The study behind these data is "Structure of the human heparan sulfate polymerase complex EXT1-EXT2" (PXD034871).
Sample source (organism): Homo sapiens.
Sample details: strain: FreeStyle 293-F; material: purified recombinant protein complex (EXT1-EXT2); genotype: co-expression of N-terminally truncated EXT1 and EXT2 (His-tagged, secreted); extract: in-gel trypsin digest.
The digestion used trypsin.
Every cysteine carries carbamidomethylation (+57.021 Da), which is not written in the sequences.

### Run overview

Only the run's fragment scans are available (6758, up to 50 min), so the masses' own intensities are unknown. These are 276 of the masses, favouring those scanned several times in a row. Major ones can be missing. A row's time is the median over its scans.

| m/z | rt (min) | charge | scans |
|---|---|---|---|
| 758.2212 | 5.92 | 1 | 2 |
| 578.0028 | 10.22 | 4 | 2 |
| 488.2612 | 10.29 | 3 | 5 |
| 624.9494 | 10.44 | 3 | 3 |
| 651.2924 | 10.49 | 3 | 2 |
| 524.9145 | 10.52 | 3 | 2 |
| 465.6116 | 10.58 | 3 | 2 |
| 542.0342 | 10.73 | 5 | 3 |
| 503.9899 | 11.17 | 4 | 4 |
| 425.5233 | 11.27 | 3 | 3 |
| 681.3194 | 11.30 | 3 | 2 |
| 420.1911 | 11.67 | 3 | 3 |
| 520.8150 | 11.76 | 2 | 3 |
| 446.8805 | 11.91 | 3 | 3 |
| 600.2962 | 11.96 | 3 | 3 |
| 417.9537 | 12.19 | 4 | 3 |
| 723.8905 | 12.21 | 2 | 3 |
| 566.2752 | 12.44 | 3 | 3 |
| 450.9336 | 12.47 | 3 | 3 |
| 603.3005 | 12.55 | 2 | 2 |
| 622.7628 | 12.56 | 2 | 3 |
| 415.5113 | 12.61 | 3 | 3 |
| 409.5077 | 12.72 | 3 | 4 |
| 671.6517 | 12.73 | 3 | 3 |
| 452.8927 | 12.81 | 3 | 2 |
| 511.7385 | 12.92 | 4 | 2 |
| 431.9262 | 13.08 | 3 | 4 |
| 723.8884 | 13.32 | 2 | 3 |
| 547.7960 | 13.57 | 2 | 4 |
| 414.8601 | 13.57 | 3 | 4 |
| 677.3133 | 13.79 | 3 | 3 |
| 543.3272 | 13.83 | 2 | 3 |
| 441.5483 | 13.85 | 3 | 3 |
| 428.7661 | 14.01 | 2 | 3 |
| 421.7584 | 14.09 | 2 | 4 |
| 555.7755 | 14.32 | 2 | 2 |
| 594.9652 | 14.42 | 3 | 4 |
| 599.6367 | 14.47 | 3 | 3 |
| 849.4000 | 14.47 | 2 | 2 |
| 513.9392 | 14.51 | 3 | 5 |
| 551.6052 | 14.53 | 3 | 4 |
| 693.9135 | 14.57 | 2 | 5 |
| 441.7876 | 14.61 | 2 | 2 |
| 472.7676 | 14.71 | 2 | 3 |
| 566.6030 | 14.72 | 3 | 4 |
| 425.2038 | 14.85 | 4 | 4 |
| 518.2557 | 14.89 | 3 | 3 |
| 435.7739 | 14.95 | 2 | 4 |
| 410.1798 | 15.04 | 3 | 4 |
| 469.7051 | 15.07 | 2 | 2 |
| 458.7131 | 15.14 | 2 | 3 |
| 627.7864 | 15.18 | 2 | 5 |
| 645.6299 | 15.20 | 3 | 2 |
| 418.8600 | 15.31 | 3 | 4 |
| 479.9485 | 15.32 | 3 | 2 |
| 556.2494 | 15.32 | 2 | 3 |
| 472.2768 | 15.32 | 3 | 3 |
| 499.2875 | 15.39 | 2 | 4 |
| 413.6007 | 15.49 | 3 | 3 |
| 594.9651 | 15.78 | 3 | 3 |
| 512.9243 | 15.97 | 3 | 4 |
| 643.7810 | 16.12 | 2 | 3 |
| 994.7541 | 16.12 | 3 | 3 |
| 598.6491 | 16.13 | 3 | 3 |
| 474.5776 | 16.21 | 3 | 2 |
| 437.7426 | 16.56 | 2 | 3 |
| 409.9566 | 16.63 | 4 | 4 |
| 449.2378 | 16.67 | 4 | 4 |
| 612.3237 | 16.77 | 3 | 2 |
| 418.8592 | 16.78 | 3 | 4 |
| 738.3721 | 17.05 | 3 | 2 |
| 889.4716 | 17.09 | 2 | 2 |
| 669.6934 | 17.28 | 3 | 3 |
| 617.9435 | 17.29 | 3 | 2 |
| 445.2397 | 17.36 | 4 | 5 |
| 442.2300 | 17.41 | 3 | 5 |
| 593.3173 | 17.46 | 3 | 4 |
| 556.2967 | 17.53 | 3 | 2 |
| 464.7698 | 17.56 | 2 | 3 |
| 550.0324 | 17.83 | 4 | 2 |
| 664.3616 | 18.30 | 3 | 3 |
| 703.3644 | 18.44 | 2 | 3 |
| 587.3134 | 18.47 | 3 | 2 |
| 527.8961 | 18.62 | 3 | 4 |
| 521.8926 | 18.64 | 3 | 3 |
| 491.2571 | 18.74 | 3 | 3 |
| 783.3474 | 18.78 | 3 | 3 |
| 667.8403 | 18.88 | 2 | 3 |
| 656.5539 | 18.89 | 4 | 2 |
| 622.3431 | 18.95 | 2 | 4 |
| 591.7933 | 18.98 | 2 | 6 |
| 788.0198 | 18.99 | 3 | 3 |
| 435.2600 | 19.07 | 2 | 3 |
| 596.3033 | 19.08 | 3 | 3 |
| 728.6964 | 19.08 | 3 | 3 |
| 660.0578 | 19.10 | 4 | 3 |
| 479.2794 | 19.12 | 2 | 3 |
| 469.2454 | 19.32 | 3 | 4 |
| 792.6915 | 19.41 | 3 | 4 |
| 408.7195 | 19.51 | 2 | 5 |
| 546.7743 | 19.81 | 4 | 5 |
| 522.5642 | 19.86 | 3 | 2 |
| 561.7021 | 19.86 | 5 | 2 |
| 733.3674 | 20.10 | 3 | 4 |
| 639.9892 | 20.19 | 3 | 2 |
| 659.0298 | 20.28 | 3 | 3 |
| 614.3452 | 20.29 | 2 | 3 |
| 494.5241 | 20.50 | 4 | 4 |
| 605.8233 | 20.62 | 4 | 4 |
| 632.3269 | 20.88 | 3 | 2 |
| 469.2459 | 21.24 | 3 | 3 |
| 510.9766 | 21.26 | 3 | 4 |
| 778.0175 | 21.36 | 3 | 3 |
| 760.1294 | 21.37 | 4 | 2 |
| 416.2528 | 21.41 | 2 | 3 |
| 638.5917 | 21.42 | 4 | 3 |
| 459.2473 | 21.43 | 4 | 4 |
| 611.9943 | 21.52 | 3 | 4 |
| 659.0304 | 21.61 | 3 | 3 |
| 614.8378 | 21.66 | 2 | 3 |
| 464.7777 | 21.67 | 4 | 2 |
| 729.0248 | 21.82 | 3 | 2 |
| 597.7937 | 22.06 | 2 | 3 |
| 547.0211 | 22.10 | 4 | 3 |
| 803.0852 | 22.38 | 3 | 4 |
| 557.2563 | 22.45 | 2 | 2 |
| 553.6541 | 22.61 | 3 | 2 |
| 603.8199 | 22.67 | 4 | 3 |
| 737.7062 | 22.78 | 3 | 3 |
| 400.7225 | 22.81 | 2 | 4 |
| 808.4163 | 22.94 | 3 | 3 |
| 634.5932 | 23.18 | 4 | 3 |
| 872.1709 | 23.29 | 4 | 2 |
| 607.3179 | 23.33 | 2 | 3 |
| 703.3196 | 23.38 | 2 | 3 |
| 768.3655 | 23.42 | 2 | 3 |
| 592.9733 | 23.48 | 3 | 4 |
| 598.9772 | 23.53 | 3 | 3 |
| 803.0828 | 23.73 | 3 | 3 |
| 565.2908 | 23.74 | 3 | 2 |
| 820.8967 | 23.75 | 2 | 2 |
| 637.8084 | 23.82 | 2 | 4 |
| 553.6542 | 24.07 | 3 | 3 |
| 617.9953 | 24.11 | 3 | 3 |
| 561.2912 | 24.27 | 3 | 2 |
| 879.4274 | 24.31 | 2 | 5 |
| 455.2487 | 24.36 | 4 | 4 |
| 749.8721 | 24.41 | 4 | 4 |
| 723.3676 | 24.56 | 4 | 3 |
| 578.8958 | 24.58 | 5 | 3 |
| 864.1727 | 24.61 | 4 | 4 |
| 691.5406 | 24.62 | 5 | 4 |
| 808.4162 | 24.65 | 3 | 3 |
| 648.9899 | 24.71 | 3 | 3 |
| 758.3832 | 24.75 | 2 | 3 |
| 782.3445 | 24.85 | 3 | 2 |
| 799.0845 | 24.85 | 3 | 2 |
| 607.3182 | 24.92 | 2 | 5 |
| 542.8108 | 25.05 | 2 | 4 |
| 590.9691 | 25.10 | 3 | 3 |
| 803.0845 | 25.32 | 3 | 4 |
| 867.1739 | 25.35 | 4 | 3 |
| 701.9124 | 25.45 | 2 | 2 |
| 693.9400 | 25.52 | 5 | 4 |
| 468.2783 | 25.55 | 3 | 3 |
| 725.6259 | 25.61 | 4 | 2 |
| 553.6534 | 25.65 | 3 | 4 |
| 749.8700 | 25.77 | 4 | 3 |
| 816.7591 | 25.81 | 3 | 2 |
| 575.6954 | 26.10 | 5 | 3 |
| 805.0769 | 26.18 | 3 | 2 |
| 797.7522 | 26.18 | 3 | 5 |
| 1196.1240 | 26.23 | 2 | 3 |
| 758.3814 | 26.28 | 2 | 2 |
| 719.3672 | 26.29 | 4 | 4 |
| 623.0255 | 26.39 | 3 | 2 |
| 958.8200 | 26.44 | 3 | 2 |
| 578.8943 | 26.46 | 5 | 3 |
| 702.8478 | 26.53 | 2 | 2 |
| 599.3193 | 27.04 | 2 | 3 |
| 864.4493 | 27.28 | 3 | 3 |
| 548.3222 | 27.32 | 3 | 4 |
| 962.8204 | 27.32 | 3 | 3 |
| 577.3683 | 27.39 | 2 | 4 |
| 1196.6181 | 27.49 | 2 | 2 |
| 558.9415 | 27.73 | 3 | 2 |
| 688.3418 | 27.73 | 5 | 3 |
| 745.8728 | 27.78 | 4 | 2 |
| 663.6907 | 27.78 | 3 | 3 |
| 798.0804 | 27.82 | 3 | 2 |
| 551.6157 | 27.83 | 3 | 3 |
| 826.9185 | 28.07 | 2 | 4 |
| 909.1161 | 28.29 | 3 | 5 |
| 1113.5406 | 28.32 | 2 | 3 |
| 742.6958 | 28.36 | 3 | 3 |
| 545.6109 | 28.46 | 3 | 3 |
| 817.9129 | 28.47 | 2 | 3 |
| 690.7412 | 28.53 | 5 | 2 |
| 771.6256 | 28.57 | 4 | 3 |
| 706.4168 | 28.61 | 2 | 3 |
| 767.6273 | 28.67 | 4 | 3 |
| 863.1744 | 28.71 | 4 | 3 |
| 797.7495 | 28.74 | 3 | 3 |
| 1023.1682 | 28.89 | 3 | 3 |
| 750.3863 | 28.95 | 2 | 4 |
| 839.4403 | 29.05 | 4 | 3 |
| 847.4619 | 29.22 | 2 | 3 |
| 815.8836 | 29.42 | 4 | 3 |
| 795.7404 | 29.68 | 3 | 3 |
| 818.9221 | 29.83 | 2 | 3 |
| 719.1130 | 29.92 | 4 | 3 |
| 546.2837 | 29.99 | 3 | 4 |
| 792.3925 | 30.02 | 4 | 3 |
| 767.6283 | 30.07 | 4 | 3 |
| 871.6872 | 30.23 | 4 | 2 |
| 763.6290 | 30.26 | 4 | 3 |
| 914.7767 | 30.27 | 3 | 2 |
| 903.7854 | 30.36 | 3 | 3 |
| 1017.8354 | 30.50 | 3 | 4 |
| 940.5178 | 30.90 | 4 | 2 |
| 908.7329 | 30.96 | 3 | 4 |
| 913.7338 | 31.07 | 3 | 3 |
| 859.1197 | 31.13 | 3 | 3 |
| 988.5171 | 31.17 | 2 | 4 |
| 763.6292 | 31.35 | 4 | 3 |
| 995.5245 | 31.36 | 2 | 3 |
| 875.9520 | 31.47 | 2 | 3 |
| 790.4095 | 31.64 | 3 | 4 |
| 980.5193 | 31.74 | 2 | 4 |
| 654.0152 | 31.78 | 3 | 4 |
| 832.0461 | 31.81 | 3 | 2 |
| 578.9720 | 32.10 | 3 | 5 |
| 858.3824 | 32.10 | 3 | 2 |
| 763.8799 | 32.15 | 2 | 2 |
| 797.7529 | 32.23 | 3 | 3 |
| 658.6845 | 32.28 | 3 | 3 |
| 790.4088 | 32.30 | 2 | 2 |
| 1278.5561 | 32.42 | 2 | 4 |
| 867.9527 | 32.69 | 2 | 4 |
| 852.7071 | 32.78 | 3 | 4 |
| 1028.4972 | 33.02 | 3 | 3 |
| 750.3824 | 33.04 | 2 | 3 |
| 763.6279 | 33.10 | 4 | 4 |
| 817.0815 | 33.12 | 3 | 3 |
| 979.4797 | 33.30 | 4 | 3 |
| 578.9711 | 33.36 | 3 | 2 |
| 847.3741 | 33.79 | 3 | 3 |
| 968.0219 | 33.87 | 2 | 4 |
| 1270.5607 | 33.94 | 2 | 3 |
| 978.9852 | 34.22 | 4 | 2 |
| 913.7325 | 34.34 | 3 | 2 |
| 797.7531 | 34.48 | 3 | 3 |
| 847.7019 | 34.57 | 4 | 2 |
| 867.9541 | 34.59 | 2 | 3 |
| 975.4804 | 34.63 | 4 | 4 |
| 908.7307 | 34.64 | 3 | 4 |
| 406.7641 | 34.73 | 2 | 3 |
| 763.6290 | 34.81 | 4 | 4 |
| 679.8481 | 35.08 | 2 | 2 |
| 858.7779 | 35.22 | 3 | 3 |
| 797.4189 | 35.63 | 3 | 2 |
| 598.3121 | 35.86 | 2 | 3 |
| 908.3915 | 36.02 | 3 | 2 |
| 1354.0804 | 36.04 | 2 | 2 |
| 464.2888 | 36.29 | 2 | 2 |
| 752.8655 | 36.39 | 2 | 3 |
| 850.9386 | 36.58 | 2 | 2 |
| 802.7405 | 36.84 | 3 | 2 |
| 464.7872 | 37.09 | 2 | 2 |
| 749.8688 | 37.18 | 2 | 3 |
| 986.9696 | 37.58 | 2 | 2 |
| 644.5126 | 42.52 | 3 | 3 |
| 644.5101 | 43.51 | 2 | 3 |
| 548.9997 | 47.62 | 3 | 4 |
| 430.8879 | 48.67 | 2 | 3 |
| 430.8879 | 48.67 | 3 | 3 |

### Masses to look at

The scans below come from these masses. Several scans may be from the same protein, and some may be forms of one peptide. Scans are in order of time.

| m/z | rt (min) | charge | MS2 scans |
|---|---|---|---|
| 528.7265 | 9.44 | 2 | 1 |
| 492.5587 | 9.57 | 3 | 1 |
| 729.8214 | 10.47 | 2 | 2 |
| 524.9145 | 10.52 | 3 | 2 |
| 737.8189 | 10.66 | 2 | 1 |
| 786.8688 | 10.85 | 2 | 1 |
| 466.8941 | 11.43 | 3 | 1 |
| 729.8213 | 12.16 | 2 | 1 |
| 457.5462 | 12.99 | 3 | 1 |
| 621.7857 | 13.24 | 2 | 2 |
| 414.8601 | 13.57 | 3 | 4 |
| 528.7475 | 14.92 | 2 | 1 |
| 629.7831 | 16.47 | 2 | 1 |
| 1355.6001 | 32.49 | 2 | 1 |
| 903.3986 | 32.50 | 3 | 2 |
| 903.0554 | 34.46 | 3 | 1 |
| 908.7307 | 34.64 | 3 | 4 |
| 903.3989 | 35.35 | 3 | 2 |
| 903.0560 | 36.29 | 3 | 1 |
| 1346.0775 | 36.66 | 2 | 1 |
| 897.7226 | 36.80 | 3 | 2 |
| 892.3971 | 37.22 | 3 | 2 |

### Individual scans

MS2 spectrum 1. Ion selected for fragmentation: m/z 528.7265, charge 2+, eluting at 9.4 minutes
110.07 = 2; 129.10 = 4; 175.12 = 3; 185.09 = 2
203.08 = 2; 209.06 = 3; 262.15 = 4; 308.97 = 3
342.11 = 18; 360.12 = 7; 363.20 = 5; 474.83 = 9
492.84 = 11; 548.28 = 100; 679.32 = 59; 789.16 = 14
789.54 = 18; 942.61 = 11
Peak labels:
y_1	175.12
y_2	262.15
y_3	363.20
y_5	548.28
y_6	679.32
b_3-H2O	360.12
First choice: ETM(ox)MGQTSR (99%)

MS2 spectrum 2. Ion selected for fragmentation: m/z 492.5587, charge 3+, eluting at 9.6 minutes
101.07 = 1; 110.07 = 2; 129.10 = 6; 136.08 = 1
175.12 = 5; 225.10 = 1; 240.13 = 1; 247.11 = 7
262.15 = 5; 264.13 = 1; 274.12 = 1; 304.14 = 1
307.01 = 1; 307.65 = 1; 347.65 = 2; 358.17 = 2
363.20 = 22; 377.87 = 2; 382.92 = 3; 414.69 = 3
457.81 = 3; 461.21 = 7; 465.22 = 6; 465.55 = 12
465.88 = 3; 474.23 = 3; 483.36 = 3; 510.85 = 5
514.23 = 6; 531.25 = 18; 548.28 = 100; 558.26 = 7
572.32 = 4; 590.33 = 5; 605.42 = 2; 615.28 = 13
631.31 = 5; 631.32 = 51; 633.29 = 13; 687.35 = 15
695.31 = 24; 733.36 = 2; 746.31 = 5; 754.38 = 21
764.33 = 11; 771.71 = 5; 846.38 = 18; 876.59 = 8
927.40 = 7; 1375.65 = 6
Compared with scan 1, this peptide measures about 419.22 Da heavier. The peaks in common include that scan's y_1, y_2, y_3 and y_5.
Peak labels:
y_1	175.12
y_2	262.15
y_3	363.20
y_5	548.28
y_6	695.31
y_8	927.40
y_4-NH3	474.23
y_6-CH4SO	631.31
b_2-H2O	274.12
b_4-H2O	531.25
b_5-NH3	633.29
b_6-NH3	764.33
a_1	101.07
a_2	264.13
Y immonium	136.08
First choice: QYKETMM(ox)GQTSR (99%)

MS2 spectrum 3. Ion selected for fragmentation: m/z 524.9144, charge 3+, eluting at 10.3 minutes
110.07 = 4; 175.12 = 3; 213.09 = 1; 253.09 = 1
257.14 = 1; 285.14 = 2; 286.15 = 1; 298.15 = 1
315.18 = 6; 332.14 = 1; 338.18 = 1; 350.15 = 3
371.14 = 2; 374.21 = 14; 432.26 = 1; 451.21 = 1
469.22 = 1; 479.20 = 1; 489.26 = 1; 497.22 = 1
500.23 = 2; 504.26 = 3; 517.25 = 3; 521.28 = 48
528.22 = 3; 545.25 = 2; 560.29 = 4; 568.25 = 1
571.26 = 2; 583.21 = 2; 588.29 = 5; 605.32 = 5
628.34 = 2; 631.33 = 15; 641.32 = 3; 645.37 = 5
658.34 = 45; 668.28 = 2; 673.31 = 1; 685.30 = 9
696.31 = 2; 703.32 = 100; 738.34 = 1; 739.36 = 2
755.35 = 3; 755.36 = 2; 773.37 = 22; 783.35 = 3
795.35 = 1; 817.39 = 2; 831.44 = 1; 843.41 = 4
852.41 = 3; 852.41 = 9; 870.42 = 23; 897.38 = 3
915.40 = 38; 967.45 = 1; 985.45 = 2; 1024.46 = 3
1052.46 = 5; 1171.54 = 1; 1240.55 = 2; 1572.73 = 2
Peak labels:
y_1	175.12
y_3	374.21
y_4	521.28
y_5	658.34
y_6	773.37
y_7	870.42
y_8	985.45
b_3	315.18
b_4	517.25
b_5	588.29
b_6	703.32
b_8	915.40
b_9	1052.46
y_2-NH3	286.15
y_4-NH3	504.26
y_5-NH3	641.32
y_6-H2O	755.36
y_7-H2O	852.41
y_10-H2O	1240.55
b_3-NH3	298.15
b_4-NH3	500.23
b_5-NH3	571.26
b_6-H2O	685.30
b_8-H2O	897.38
a_4	489.26
a_5	560.29
a_9	1024.46
precursor	1572.73
int(DP)	213.09
int(DH)	253.09
int(HF-CO)	257.14
int(HF)	285.14
int(PDH)	350.15
int(PDHF)	497.22
int(RW(ox)AD)	545.25
int(PDHFA)	568.25
int(PDHFAQ)	696.31
H immonium	110.07
First choice: ASRW(ox)ADPDHFAQR (90%)

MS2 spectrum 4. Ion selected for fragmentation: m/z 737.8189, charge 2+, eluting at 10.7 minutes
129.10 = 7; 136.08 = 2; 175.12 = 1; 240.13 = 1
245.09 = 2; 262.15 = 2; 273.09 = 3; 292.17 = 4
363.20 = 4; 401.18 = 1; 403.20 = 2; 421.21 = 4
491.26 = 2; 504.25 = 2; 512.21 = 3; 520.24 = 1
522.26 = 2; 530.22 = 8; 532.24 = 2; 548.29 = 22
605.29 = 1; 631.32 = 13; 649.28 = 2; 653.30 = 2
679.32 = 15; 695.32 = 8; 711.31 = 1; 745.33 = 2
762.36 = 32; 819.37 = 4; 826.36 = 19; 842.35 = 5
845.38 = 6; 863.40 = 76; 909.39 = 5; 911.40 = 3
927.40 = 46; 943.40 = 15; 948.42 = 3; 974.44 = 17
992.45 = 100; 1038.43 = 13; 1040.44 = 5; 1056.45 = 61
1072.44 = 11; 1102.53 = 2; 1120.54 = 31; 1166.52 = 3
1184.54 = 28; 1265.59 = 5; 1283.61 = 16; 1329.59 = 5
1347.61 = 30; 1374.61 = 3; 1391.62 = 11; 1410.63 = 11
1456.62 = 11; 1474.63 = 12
Against scan 2, the neutral mass is about 1.03 Da lighter. The peaks in common include scan 2's y_1, y_2, y_3, y_5 and y_6.
Peak labels:
y_1	175.12
y_2	262.15
y_3	363.20
y_4	491.26
y_5	548.29
y_6	695.32
y_7	842.35
y_8	943.40
y_9	1072.44
b_3	403.20
b_4	532.24
y_6-CH4SO	631.32
precursor	1474.63
Y immonium	136.08
First choice: (pyro)-QYKETM(ox)M(ox)GQTSR (90%)

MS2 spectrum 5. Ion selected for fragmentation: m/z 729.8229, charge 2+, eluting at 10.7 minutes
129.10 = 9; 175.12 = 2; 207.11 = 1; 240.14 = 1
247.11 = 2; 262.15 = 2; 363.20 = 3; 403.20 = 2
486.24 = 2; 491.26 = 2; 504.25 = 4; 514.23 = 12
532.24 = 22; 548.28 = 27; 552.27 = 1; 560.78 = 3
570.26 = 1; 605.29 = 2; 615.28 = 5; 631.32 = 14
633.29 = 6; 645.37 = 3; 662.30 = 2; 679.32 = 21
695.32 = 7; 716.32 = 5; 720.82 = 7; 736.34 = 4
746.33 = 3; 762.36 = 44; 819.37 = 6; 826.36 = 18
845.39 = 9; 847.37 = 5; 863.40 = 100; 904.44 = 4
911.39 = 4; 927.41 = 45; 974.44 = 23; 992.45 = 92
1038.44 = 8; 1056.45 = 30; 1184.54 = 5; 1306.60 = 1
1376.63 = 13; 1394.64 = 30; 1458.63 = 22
Against scan 4, the neutral mass is about 15.99 Da lighter. Recurring here: scan 4's b_3, b_4, y_1, y_2, y_3, y_4, y_5 and y_6. Shifted by that mass: that scan's y_7 to 826.36, y_8 to 927.41, y_9 to 1056.45.
Peak labels:
y_1	175.12
y_2	262.15
y_3	363.20
y_4	491.26
y_5	548.28
y_6	695.32
y_7	826.36
y_8	927.41
y_9	1056.45
y_10	1184.54
b_3	403.20
b_4	532.24
b_5	633.29
y_6-CH4SO	631.32
y_7-CH4SO	762.36
y_8-CH4SO	863.40
y_9-CH4SO	992.45
y_9-H2O	1038.44
b_4-H2O	514.23
b_5-H2O	615.28
b_7-CH4SO	847.37
a_2	247.11
a_4	504.25
a_5	605.29
precursor-H2O 2+	720.82
precursor	1458.63
First choice: (pyro)-QYKETMM(ox)GQTSR (80%) / (pyro)-QYKETM(ox)MGQTSR (20%)
These differ only in where the modification sits.

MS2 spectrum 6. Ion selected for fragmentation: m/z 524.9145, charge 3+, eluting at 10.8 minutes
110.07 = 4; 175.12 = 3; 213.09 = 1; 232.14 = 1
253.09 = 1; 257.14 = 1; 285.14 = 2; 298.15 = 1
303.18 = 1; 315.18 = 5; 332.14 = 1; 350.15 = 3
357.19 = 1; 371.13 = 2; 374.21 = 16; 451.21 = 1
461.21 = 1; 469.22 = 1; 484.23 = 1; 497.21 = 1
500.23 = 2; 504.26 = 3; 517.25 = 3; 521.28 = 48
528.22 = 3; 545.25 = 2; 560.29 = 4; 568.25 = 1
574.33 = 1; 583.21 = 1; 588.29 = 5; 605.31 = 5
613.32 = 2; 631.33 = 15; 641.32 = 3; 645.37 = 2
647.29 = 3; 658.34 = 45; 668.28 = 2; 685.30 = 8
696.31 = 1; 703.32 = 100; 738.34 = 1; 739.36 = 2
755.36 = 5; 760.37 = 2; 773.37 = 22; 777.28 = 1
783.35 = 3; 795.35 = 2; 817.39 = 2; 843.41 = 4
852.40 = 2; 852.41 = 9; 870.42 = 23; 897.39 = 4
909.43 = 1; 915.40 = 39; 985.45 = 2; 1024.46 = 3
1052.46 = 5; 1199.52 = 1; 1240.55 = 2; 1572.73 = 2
The same precursor as scan 3. Recurring here: that scan's b_9, y_1, y_3, y_4, y_5, y_6, y_7 and y_8.
Peak labels:
y_1	175.12
y_2	303.18
y_3	374.21
y_4	521.28
y_5	658.34
y_6	773.37
y_7	870.42
y_8	985.45
b_3	315.18
b_4	517.25
b_5	588.29
b_6	703.32
b_8	915.40
b_9	1052.46
b_10	1199.52
y_3-NH3	357.19
y_4-NH3	504.26
y_5-NH3	641.32
y_6-H2O	755.36
y_7-H2O	852.41
y_8-H2O 2+	484.23
y_10-H2O	1240.55
b_4-NH3	500.23
b_6-H2O	685.30
b_8-H2O	897.39
a_5	560.29
a_9	1024.46
precursor	1572.73
int(DP)	213.09
int(DH)	253.09
int(HF-CO)	257.14
int(HF)	285.14
int(PDH)	350.15
int(PDHF)	497.21
int(RW(ox)AD)	545.25
int(PDHFA)	568.25
int(PDHFAQ)	696.31
H immonium	110.07
First choice: ASRW(ox)ADPDHFAQR (90%)

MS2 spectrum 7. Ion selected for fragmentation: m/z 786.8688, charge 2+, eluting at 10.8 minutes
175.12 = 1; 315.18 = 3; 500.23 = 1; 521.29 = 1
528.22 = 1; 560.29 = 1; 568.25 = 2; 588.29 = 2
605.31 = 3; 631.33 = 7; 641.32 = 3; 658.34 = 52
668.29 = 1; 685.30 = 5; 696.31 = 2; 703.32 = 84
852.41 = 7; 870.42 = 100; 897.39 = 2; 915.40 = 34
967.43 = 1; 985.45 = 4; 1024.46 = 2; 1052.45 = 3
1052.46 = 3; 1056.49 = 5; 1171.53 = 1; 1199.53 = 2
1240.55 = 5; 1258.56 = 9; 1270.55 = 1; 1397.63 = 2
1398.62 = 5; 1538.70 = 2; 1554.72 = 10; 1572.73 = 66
Same neutral mass as scan 6, in a different charge state and at about the same time. The peaks in common include that scan's b_8, b_9, b_10, y_1, y_4, y_5, y_7 and y_8.
Peak labels:
y_1	175.12
y_4	521.29
y_5	658.34
y_7	870.42
y_8	985.45
y_9	1056.49
y_10	1258.56
b_3	315.18
b_5	588.29
b_6	703.32
b_8	915.40
b_9	1052.45
b_10	1199.53
b_11	1270.55
b_12	1398.62
y_5-NH3	641.32
y_7-H2O	852.41
y_8-H2O	967.43
y_10-H2O	1240.55
y_11-NH3	1397.63
b_4-NH3	500.23
b_6-H2O	685.30
a_5	560.29
a_9	1024.46
a_10	1171.53
precursor	1572.73
int(PDHFA)	568.25
int(PDHFAQ)	696.31
First choice: ASRW(ox)ADPDHFAQR (90%)

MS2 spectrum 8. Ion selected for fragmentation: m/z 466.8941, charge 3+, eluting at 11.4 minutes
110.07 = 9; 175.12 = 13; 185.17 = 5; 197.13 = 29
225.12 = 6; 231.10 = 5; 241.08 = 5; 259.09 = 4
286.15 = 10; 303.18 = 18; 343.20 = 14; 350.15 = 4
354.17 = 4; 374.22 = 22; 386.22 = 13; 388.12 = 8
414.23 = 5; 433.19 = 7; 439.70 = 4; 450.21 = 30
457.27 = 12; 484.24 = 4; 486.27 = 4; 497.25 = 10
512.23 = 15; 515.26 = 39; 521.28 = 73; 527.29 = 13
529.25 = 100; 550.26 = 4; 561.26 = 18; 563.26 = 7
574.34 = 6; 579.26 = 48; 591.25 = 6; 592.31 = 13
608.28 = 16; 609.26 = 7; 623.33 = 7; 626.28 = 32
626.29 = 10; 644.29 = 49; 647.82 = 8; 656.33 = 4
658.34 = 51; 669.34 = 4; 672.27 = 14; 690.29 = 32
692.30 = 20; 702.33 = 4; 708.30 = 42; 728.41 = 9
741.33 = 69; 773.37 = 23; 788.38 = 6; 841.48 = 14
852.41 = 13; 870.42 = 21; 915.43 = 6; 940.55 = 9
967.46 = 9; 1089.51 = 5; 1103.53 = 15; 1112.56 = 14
Compared with scan 3, the neutral mass is about 174.06 Da lighter. Shared peaks include scan 3's y_1, y_3, y_4, y_5, y_6 and y_7. Moved by the same mass: scan 3's b_5 to 414.23 (b_3 here), b_6 to 529.25 (b_4 here), b_8 to 741.33 (b_6 here).
Peak labels:
y_1	175.12
y_2	303.18
y_3	374.22
y_4	521.28
y_5	658.34
y_6	773.37
y_7	870.42
b_3	414.23
b_4	529.25
b_6	741.33
b_7 2+	439.70
y_2-NH3	286.15
y_7-H2O	852.41
b_4-NH3	512.23
int(PDH)	350.15
H immonium	110.07
First choice: RWADPDHFAQR (99%)

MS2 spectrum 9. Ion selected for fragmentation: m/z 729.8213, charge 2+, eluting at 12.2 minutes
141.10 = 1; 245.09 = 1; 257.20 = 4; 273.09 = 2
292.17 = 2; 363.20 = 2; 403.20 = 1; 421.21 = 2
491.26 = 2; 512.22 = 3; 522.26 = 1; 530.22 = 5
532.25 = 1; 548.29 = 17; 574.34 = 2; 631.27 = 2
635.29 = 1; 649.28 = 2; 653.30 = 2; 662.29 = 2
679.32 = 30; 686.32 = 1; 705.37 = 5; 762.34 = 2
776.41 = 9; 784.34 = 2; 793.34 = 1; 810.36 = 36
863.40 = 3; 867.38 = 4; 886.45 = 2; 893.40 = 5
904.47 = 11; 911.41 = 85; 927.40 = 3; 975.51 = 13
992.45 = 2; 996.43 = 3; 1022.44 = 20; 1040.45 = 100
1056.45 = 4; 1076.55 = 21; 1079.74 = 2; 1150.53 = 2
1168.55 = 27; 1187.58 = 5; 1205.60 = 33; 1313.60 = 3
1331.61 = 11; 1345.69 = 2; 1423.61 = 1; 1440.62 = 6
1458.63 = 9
Against scan 4, the neutral mass is about 16.00 Da lighter. The peaks in common include scan 4's b_3, b_4, y_3, y_4 and y_5. Shifted by that mass: scan 4's y_6 to 679.32, y_8 to 927.40, y_9 to 1056.45.
Peak labels:
y_3	363.20
y_4	491.26
y_5	548.29
y_6	679.32
y_8	927.40
y_9	1056.45
b_3	403.20
b_4	532.25
y_6-NH3	662.29
y_8-CH4SO	863.40
y_9-CH4SO	992.45
First choice: (pyro)-QYKETM(ox)MGQTSR (90%)

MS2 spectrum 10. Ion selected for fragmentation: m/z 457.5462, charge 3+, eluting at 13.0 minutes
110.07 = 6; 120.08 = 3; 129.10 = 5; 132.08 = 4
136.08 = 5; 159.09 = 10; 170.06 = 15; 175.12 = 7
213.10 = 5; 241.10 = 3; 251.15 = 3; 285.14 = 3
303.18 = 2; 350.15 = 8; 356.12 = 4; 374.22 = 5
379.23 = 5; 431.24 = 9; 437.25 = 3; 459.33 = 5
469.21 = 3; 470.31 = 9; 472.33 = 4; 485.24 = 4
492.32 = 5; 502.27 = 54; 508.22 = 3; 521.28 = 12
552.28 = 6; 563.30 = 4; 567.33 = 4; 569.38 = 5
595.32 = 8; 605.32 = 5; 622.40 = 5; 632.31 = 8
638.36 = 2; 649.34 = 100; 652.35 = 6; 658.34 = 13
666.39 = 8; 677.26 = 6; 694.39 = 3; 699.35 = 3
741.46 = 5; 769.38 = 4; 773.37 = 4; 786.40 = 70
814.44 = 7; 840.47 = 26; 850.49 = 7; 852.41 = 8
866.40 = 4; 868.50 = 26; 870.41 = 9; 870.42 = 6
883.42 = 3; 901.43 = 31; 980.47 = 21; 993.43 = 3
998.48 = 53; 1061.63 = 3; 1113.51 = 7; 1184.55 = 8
Peak labels:
y_2	303.18
y_3	431.24
y_4	502.27
y_5	649.34
y_6	786.40
y_7	901.43
y_8	998.48
y_9	1113.51
y_10	1184.55
y_4-NH3	485.24
y_5-NH3	632.31
y_6-NH3	769.38
y_7-H2O	883.42
y_8-H2O	980.47
int(HF)	285.14
int(PDH)	350.15
H immonium	110.07
F immonium	120.08
W immonium	159.09
First choice: WADPDHFAQRQ (99%)

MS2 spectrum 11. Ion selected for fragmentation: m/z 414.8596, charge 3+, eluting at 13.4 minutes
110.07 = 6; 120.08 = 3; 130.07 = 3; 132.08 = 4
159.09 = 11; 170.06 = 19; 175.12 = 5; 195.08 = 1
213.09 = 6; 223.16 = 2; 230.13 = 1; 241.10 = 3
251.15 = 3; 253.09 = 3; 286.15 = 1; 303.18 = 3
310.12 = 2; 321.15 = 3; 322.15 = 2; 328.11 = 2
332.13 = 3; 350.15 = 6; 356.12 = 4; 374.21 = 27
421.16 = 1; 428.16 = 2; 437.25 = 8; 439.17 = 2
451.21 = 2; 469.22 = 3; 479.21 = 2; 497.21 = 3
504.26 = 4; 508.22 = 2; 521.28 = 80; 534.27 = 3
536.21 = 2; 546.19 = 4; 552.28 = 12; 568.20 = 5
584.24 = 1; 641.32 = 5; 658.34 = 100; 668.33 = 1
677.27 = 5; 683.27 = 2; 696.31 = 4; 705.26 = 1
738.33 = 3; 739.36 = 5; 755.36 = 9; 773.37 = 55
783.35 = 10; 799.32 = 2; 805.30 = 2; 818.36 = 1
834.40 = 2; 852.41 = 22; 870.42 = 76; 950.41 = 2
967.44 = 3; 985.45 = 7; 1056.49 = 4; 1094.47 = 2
Relative to scan 10, this peptide measures about 128.06 Da lighter. Shifted by that mass: that scan's y_2 to 175.12 (y_1 here), y_3 to 303.18 (y_2 here), y_4 to 374.21 (y_3 here), y_5 to 521.28 (y_4 here), y_6 to 658.34 (y_5 here).
Peak labels:
y_1	175.12
y_2	303.18
y_3	374.21
y_4	521.28
y_5	658.34
y_6	773.37
y_7	870.42
y_8	985.45
y_9	1056.49
y_2-NH3	286.15
y_4-NH3	504.26
y_5-NH3	641.32
y_6-H2O	755.36
y_7-H2O	852.41
y_8-H2O	967.44
a_2	230.13
int(DH)	253.09
int(DPD)	328.11
int(PDH)	350.15
int(PDHF)	497.21
int(PDHFAQ)	696.31
H immonium	110.07
F immonium	120.08
W immonium	159.09
First choice: WADPDHFAQR (99%)

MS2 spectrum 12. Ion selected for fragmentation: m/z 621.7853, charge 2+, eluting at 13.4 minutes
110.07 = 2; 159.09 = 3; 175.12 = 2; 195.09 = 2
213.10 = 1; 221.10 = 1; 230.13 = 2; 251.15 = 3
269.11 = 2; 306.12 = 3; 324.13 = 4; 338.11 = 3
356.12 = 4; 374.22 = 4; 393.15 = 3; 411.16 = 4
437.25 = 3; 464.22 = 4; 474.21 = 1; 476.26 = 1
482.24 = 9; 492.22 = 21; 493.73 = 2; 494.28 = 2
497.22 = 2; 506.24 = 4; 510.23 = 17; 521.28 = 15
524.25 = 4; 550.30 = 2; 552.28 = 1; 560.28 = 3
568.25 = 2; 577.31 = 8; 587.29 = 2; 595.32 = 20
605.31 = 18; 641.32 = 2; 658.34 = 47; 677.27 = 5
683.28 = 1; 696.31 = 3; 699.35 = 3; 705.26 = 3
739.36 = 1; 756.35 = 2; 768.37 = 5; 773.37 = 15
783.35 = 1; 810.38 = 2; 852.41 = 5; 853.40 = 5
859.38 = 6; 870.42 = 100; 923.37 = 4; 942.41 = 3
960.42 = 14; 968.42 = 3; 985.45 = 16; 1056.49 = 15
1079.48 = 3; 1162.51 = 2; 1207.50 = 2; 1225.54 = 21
Same neutral mass as scan 11, at another charge and at about the same time. Recurring here: scan 11's y_1, y_3, y_4, y_5, y_6, y_7, y_8 and y_9.
Peak labels:
y_1	175.12
y_3	374.22
y_4	521.28
y_5	658.34
y_6	773.37
y_7	870.42
y_8	985.45
y_9	1056.49
y_5-NH3	641.32
y_6-NH3	756.35
y_7-H2O	852.41
y_7-NH3	853.40
y_8-NH3	968.42
a_2	230.13
int(PDHF)	497.22
int(PDHFA)	568.25
int(PDHFAQ)	696.31
H immonium	110.07
W immonium	159.09
First choice: WADPDHFAQR (99%)
Further peaks fit a co-eluting peptide: M(ox)HTCFDVYR, 2+, precursor 622.76. Ions: y_3 437.25, y_4 552.28, y_5 699.35, y_6 859.38, y_7 960.42

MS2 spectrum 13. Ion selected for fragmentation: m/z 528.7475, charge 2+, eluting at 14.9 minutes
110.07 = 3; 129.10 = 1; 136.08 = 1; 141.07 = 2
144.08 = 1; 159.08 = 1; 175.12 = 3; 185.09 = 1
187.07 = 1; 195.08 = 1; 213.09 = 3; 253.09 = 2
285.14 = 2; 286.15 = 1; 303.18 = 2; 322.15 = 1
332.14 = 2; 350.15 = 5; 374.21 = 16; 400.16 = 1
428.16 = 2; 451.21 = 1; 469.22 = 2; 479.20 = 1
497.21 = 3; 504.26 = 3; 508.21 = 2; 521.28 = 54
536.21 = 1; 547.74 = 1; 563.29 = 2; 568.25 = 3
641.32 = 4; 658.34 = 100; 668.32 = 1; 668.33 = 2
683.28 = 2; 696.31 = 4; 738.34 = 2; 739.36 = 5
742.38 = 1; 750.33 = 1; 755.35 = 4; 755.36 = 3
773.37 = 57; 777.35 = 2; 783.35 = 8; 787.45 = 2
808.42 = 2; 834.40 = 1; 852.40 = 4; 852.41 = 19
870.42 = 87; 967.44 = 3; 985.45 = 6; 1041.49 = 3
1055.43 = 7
Compared with scan 12, the neutral mass is about 186.08 Da lighter. Recurring here: scan 12's y_1, y_3, y_4, y_5, y_6, y_7 and y_8.
Peak labels:
y_1	175.12
y_2	303.18
y_3	374.21
y_4	521.28
y_5	658.34
y_6	773.37
y_7	870.42
y_8	985.45
b_2	187.07
b_5	536.21
b_6	683.28
y_2-NH3	286.15
y_4-NH3	504.26
y_5-NH3	641.32
y_6-H2O	755.36
y_7-H2O	852.41
y_8-H2O	967.44
a_2	159.08
a_5	508.21
int(DP-CO)	185.09
int(DP)	213.09
int(DH)	253.09
int(HF)	285.14
int(PDH)	350.15
int(DHF)	400.16
int(PDHF)	497.21
int(PDHFA)	568.25
int(PDHFAQ)	696.31
H immonium	110.07
First choice: ADPDHFAQR (99%)

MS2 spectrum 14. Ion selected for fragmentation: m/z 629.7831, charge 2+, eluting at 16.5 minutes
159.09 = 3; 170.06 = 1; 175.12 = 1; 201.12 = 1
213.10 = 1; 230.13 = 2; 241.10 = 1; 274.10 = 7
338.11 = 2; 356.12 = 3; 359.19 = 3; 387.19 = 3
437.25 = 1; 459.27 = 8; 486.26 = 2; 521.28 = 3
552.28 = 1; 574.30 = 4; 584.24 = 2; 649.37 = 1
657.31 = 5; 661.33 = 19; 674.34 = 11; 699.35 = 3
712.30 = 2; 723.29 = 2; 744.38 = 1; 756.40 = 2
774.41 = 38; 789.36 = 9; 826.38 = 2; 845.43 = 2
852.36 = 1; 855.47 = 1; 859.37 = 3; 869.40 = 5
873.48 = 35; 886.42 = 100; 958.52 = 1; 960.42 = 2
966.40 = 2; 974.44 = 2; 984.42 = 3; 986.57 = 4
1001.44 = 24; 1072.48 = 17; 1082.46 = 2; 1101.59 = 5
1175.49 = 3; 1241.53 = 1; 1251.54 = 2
Relative to scan 11, the neutral mass is about 15.99 Da heavier. Recurring here: that scan's y_1 and y_4. Shifted by that mass: scan 11's y_5 to 674.34, y_6 to 789.36, y_7 to 886.42, y_8 to 1001.44, y_9 to 1072.48.
Peak labels:
y_1	175.12
y_4	521.28
y_5	674.34
y_6	789.36
y_7	886.42
y_8	1001.44
y_9	1072.48
y_5-NH3	657.31
y_8-NH3	984.42
a_2	230.13
int(PDH(ox)FA)	584.24
int(PDH(ox)FAQ)	712.30
W immonium	159.09
First choice: WADPDH(ox)FAQR (75%)

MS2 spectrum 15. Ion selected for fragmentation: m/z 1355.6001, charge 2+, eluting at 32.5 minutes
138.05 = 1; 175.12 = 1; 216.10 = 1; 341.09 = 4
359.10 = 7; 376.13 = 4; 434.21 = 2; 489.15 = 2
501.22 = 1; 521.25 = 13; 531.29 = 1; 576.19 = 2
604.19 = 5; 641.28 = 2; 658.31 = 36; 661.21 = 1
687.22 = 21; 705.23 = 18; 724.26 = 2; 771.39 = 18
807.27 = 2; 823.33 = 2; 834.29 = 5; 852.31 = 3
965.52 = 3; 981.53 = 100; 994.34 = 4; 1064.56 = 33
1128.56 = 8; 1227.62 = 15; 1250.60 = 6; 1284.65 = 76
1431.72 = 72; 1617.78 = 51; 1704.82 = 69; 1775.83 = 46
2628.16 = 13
Peak labels:
y_1	175.12
y_3	434.21
y_4	521.25
y_5	658.31
y_6	771.39
y_8	981.53
y_9	1128.56
b_2	216.10
b_3	376.13
y_5-NH3	641.28
y_9-CH4SO	1064.56
y_11-CH4SO	1284.65
y_12-CH4SO	1431.72
y_14-CH4SO	1704.82
b_3-NH3	359.10
b_4-H2O	489.15
b_5-NH3	604.19
b_6-NH3	705.23
b_7-NH3	852.31
First choice: QSCMNTFASWFGYM(ox)PLIHSQMR with an M+2 precursor (90%)

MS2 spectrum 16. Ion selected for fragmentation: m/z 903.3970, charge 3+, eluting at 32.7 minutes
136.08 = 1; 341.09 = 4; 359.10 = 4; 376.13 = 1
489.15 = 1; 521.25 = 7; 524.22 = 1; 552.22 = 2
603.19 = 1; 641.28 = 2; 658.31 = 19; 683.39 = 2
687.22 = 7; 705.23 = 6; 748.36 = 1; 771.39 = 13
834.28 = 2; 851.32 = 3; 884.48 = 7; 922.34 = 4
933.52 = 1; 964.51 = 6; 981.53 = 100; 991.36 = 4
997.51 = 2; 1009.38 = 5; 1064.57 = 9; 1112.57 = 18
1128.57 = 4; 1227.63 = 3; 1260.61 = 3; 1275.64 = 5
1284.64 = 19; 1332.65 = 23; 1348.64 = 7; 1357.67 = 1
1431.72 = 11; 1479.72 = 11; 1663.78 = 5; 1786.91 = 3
Peak labels:
y_4	521.25
y_5	658.31
y_6	771.39
y_7	884.48
y_8	981.53
y_9	1112.57
y_10	1275.64
y_11	1332.65
y_12	1479.72
b_3	376.13
y_5-NH3	641.28
y_8-NH3	964.51
y_13-H2O	1663.78
b_3-NH3	359.10
b_4-H2O	489.15
b_5-H2O	603.19
b_6-NH3	705.23
b_7-H2O	851.32
b_8-H2O	922.34
b_9-H2O	1009.38
Y immonium	136.08
First choice: QSCMNTFASW(ox)FGYMPLIHSQMR (70%) / QSCMNTFASWFGYM(ox)PLIHSQMR (20%)
These differ only in where the modification sits.

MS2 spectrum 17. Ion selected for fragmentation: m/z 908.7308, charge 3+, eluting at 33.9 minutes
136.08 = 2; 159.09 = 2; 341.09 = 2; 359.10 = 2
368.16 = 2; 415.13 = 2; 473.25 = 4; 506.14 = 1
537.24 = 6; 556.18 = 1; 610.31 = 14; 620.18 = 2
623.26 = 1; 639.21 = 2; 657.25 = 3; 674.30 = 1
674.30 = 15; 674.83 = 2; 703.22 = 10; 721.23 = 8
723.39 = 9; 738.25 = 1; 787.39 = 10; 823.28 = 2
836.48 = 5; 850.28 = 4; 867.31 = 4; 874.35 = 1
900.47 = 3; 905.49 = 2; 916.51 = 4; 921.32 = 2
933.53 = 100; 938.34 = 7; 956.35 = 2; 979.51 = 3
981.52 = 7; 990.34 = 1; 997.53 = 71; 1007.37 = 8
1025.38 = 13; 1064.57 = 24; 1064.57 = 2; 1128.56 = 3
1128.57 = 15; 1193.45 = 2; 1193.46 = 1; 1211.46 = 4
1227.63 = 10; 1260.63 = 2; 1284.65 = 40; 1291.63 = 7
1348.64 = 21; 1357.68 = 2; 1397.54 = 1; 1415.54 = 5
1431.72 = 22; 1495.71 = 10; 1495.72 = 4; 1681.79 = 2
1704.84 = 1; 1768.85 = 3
Peak labels:
y_4	537.24
y_5	674.30
y_6	787.39
y_7	900.47
y_8	997.53
y_9	1128.56
y_10	1291.63
y_11	1348.64
y_11 2+	674.83
y_12	1495.72
y_13	1681.79
b_6	738.25
b_8	956.35
y_4-CH4SO	473.25
y_5-CH4SO	610.31
y_6-CH4SO	723.39
y_7-CH4SO	836.48
y_8-CH4SO	933.53
y_8-H2O	979.51
y_9-CH4SO	1064.57
y_10-CH4SO	1227.63
y_11-CH4SO	1284.65
y_12-CH4SO	1431.72
y_14-CH4SO	1704.84
b_3-NH3	359.10
b_4-NH3	506.14
b_5-NH3	620.18
b_6-NH3	721.23
b_7-H2O	867.31
b_9-H2O	1025.38
b_10-H2O	1211.46
b_12-H2O	1415.54
int(FGY)	368.16
Y immonium	136.08
W immonium	159.09
First choice: QSCM(ox)NTFASWFGYMPLIHSQM(ox)R (99%)

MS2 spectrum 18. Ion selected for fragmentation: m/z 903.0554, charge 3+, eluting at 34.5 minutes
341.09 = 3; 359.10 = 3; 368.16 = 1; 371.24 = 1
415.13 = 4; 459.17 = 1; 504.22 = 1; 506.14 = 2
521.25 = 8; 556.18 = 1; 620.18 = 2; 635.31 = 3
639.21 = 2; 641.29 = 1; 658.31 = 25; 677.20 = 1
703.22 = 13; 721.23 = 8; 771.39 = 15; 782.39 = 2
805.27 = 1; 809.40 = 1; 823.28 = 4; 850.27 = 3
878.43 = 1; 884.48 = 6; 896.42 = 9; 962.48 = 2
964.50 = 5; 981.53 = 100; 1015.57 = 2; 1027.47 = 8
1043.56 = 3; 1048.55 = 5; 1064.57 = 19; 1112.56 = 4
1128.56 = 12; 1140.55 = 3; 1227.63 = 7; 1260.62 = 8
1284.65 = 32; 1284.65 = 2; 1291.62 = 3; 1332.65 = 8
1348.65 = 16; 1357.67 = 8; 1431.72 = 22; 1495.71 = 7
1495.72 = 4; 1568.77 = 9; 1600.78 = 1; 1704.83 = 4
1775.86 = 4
Compared with scan 17, the neutral mass is about 17.03 Da lighter. Recurring here: scan 17's y_9, y_10, y_11 and y_12. Moved by the same mass: scan 17's b_6 to 721.23.
Peak labels:
y_4	521.25
y_5	658.31
y_6	771.39
y_7	884.48
y_8	981.53
y_9	1128.56
y_10	1291.62
y_11	1348.65
y_12	1495.72
b_3	359.10
b_4	506.14
b_5	620.18
b_6	721.23
y_4-NH3	504.22
y_8-NH3	964.50
y_9-CH4SO	1064.57
y_10-CH4SO	1227.63
y_11-CH4SO	1284.65
y_12-CH4SO	1431.72
y_14-CH4SO	1704.83
y_15-CH4SO	1775.86
b_3-H2O	341.09
b_5-CH4SO	556.18
b_6-H2O	703.22
int(FGY)	368.16
First choice: (pyro)-QSCM(ox)NTFASWFGYM(ox)PLIHSQMR (99%)

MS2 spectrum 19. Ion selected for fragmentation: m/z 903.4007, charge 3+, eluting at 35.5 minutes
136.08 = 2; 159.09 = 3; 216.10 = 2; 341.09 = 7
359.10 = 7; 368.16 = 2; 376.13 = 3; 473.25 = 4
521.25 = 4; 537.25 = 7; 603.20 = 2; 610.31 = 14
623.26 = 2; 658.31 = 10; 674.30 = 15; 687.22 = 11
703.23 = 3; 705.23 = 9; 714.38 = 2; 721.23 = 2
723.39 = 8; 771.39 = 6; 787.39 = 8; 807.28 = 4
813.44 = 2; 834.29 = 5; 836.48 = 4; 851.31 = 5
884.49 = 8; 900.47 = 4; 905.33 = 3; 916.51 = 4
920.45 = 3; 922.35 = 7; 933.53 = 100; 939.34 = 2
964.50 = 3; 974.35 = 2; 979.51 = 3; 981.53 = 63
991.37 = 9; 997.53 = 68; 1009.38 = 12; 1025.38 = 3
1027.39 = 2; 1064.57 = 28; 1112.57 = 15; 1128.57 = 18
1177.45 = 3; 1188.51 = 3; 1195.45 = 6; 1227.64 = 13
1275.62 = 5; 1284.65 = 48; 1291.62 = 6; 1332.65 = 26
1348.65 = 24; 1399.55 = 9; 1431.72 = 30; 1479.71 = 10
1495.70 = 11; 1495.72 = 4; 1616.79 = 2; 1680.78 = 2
Against scan 17, the neutral mass is about 15.99 Da lighter. The peaks in common include that scan's y_5, y_6, y_7, y_8, y_9, y_10, y_11 and y_12.
Peak labels:
y_4	537.25
y_5	674.30
y_6	787.39
y_7	900.47
y_8	997.53
y_9	1128.57
y_10	1291.62
y_11	1348.65
y_12	1495.72
b_2	216.10
b_3	376.13
b_9	1027.39
y_4-CH4SO	473.25
y_5-CH4SO	610.31
y_6-CH4SO	723.39
y_7-CH4SO	836.48
y_8-CH4SO	933.53
y_8-H2O	979.51
y_9-CH4SO	1064.57
y_10-CH4SO	1227.64
y_11-CH4SO	1284.65
y_12-CH4SO	1431.72
b_3-NH3	359.10
b_5-H2O	603.20
b_6-NH3	705.23
b_8-H2O	922.35
b_9-H2O	1009.38
b_12-H2O	1399.55
int(FGY)	368.16
Y immonium	136.08
W immonium	159.09
First choice: QSCMNTFASWFGYMPLIHSQM(ox)R (90%) / QSCMNTFASWFGYM(ox)PLIHSQMR (5%)
These differ only in where the modification sits.

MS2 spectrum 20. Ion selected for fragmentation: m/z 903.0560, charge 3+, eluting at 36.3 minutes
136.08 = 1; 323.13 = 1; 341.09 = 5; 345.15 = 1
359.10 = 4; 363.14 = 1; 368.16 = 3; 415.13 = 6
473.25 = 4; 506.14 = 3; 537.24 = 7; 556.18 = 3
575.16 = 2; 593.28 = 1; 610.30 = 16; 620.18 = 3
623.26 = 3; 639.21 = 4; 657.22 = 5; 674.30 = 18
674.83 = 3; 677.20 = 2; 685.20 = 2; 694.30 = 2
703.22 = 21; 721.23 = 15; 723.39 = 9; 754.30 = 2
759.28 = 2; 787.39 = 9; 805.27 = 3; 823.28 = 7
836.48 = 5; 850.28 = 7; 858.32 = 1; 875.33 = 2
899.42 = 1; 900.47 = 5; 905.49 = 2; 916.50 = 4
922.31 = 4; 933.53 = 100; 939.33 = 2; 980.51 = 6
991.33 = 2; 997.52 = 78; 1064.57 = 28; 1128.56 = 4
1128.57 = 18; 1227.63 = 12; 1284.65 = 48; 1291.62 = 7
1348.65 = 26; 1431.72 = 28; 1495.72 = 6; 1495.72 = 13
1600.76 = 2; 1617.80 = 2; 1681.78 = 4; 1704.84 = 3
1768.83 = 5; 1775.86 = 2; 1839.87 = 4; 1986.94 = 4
Same precursor as scan 18, but 2 min later. A modification may sit on another residue here, which would move the fragments between the two sites. The peaks in common include scan 18's b_3, b_4, b_5, b_6, y_9, y_10, y_11 and y_12.
Peak labels:
y_4	537.24
y_5	674.30
y_6	787.39
y_7	900.47
y_8	997.52
y_9	1128.57
y_10	1291.62
y_11	1348.65
y_11 2+	674.83
y_12	1495.72
y_13	1681.78
y_14	1768.83
y_15	1839.87
y_16	1986.94
b_3	359.10
b_4	506.14
b_5	620.18
b_6	721.23
b_8	939.33
y_4-CH4SO	473.25
y_5-CH4SO	610.30
y_6-CH4SO	723.39
y_7-CH4SO	836.48
y_8-CH4SO	933.53
y_9-CH4SO	1064.57
y_10-CH4SO	1227.63
y_11-CH4SO	1284.65
y_12-CH4SO	1431.72
y_13-CH4SO	1617.80
y_14-CH4SO	1704.84
y_15-CH4SO	1775.86
b_3-H2O	341.09
b_5-CH4SO	556.18
b_6-H2O	703.22
b_7-H2O	850.28
b_8-NH3	922.31
int(FGY)	368.16
Y immonium	136.08
First choice: (pyro)-QSCM(ox)NTFASWFGYMPLIHSQM(ox)R (99%)

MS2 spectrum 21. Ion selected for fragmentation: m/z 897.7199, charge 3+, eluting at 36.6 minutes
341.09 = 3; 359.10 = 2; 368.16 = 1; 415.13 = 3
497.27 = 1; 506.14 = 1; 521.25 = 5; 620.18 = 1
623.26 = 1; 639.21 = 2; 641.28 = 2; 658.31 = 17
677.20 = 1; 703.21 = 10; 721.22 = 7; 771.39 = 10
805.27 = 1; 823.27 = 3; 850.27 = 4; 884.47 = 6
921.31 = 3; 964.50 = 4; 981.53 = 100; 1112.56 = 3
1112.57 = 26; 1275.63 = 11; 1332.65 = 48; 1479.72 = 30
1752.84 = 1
Against scan 18, this peptide measures about 16.01 Da lighter. The peaks in common include that scan's b_4, b_5, b_6, y_4, y_5, y_6, y_7 and y_8. Shifted by that mass: that scan's y_9 to 1112.57, y_10 to 1275.63, y_11 to 1332.65, y_12 to 1479.72.
Peak labels:
y_4	521.25
y_5	658.31
y_6	771.39
y_7	884.47
y_8	981.53
y_9	1112.57
y_10	1275.63
y_11	1332.65
y_12	1479.72
y_14	1752.84
b_3	359.10
b_4	506.14
b_5	620.18
b_6	721.22
y_5-NH3	641.28
y_8-NH3	964.50
b_3-H2O	341.09
b_6-H2O	703.21
b_7-H2O	850.27
b_8-H2O	921.31
int(FGY)	368.16
First choice: (pyro)-QSCM(ox)NTFASWFGYMPLIHSQMR (90%)

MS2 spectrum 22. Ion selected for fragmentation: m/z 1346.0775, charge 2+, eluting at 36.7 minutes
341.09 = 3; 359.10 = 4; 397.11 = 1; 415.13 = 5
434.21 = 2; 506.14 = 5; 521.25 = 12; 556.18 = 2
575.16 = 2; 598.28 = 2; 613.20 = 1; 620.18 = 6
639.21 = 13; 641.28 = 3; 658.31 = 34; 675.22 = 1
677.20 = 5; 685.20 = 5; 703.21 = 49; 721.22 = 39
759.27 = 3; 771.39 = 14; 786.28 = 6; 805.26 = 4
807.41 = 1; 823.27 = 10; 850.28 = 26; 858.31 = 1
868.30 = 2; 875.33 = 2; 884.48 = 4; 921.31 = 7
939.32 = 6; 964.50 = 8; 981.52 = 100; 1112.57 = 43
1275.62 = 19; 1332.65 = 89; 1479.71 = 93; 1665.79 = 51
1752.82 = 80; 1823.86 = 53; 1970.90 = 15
Same neutral mass as scan 21, in a different charge state and at about the same time. Recurring here: that scan's y_6, y_7, y_8, y_9, y_10, y_11, y_12 and y_14.
Peak labels:
y_3	434.21
y_4	521.25
y_5	658.31
y_6	771.39
y_7	884.48
y_8	981.52
y_9	1112.57
y_10	1275.62
y_11	1332.65
y_12	1479.71
y_13	1665.79
y_14	1752.82
y_15	1823.86
b_3	359.10
b_4	506.14
b_5	620.18
b_6	721.22
b_7	868.30
b_8	939.32
y_5-NH3	641.28
y_8-NH3	964.50
b_3-H2O	341.09
b_5-CH4SO	556.18
b_6-H2O	703.21
b_7-H2O	850.28
b_8-CH4SO	875.33
b_8-H2O	921.31
First choice: (pyro)-QSCM(ox)NTFASWFGYMPLIHSQMR (99%)

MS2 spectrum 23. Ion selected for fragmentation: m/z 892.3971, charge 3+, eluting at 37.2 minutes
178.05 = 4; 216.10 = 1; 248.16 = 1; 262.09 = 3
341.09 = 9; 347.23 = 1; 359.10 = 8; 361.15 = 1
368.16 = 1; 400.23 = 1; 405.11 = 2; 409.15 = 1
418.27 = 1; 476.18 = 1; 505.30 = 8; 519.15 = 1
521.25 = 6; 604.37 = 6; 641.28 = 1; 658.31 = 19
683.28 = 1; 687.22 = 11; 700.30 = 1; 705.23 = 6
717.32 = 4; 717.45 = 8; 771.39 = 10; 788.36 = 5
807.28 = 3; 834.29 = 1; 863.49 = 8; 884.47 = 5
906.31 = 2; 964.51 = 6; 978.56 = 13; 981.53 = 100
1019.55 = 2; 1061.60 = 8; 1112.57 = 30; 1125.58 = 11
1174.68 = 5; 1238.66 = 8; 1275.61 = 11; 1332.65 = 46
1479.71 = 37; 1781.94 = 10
Against scan 21, this peptide measures about 15.97 Da lighter. Recurring here: scan 21's y_4, y_5, y_6, y_7, y_8, y_9, y_11 and y_12.
Peak labels:
y_4	521.25
y_5	658.31
y_6	771.39
y_7	884.47
y_8	981.53
y_9	1112.57
y_11	1332.65
y_12	1479.71
b_3	359.10
b_6	705.23
y_5-NH3	641.28
y_8-NH3	964.51
b_3-H2O	341.09
b_6-H2O	687.22
b_7-H2O	834.29
b_8-NH3	906.31
int(NT)	216.10
int(FGY)	368.16
First choice: (pyro)-QSCMNTFASWFGYMPLIHSQMR (99%)

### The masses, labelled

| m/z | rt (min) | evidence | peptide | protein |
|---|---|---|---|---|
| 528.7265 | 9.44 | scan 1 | ETM(ox)MGQTSR | EXT1 |
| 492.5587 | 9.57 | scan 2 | QYKETMM(ox)GQTSR | EXT1 |
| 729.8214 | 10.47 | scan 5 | (pyro)-QYKETMM(ox)GQTSR (site uncertain) | EXT1 |
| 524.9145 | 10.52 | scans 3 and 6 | ASRW(ox)ADPDHFAQR | EXT1 |
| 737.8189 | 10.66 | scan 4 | (pyro)-QYKETM(ox)M(ox)GQTSR | EXT1 |
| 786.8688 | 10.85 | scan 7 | ASRW(ox)ADPDHFAQR | EXT1 |
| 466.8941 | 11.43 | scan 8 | RWADPDHFAQR | EXT1 |
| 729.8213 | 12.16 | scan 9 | (pyro)-QYKETM(ox)MGQTSR | EXT1 |
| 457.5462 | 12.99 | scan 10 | WADPDHFAQRQ | EXT1 |
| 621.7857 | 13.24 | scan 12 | WADPDHFAQR | EXT1 |
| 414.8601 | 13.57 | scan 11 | WADPDHFAQR | EXT1 |
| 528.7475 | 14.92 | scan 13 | ADPDHFAQR | EXT1 |
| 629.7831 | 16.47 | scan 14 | WADPDH(ox)FAQR (uncertain) | EXT1, if the peptide is right |
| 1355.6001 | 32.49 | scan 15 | QSCMNTFASWFGYM(ox)PLIHSQMR with an M+2 precursor | EXT1 |
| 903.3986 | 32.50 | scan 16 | QSCMNTFASW(ox)FGYMPLIHSQMR (site uncertain) | EXT1 |
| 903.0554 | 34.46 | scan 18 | (pyro)-QSCM(ox)NTFASWFGYM(ox)PLIHSQMR | EXT1 |
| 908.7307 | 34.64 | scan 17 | QSCM(ox)NTFASWFGYMPLIHSQM(ox)R | EXT1 |
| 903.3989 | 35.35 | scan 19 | QSCMNTFASWFGYMPLIHSQM(ox)R (site uncertain) | EXT1 |
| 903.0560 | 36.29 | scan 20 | (pyro)-QSCM(ox)NTFASWFGYMPLIHSQM(ox)R | EXT1 |
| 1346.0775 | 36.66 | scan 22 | (pyro)-QSCM(ox)NTFASWFGYMPLIHSQMR | EXT1 |
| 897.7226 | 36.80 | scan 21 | (pyro)-QSCM(ox)NTFASWFGYMPLIHSQMR | EXT1 |
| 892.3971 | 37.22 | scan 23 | (pyro)-QSCMNTFASWFGYMPLIHSQMR | EXT1 |

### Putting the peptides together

- Scans 1, 2, 3, 4, 5, 6, 7, 8, 9, 10, 11, 12, 13, 15, 16, 17, 18, 19, 20, 21, 22 and 23: 8 peptides of Exostosin-1 (EXT1, Q16394). These scans cover residues 677-723 of its 746 residues. Scan 14 may belong here too.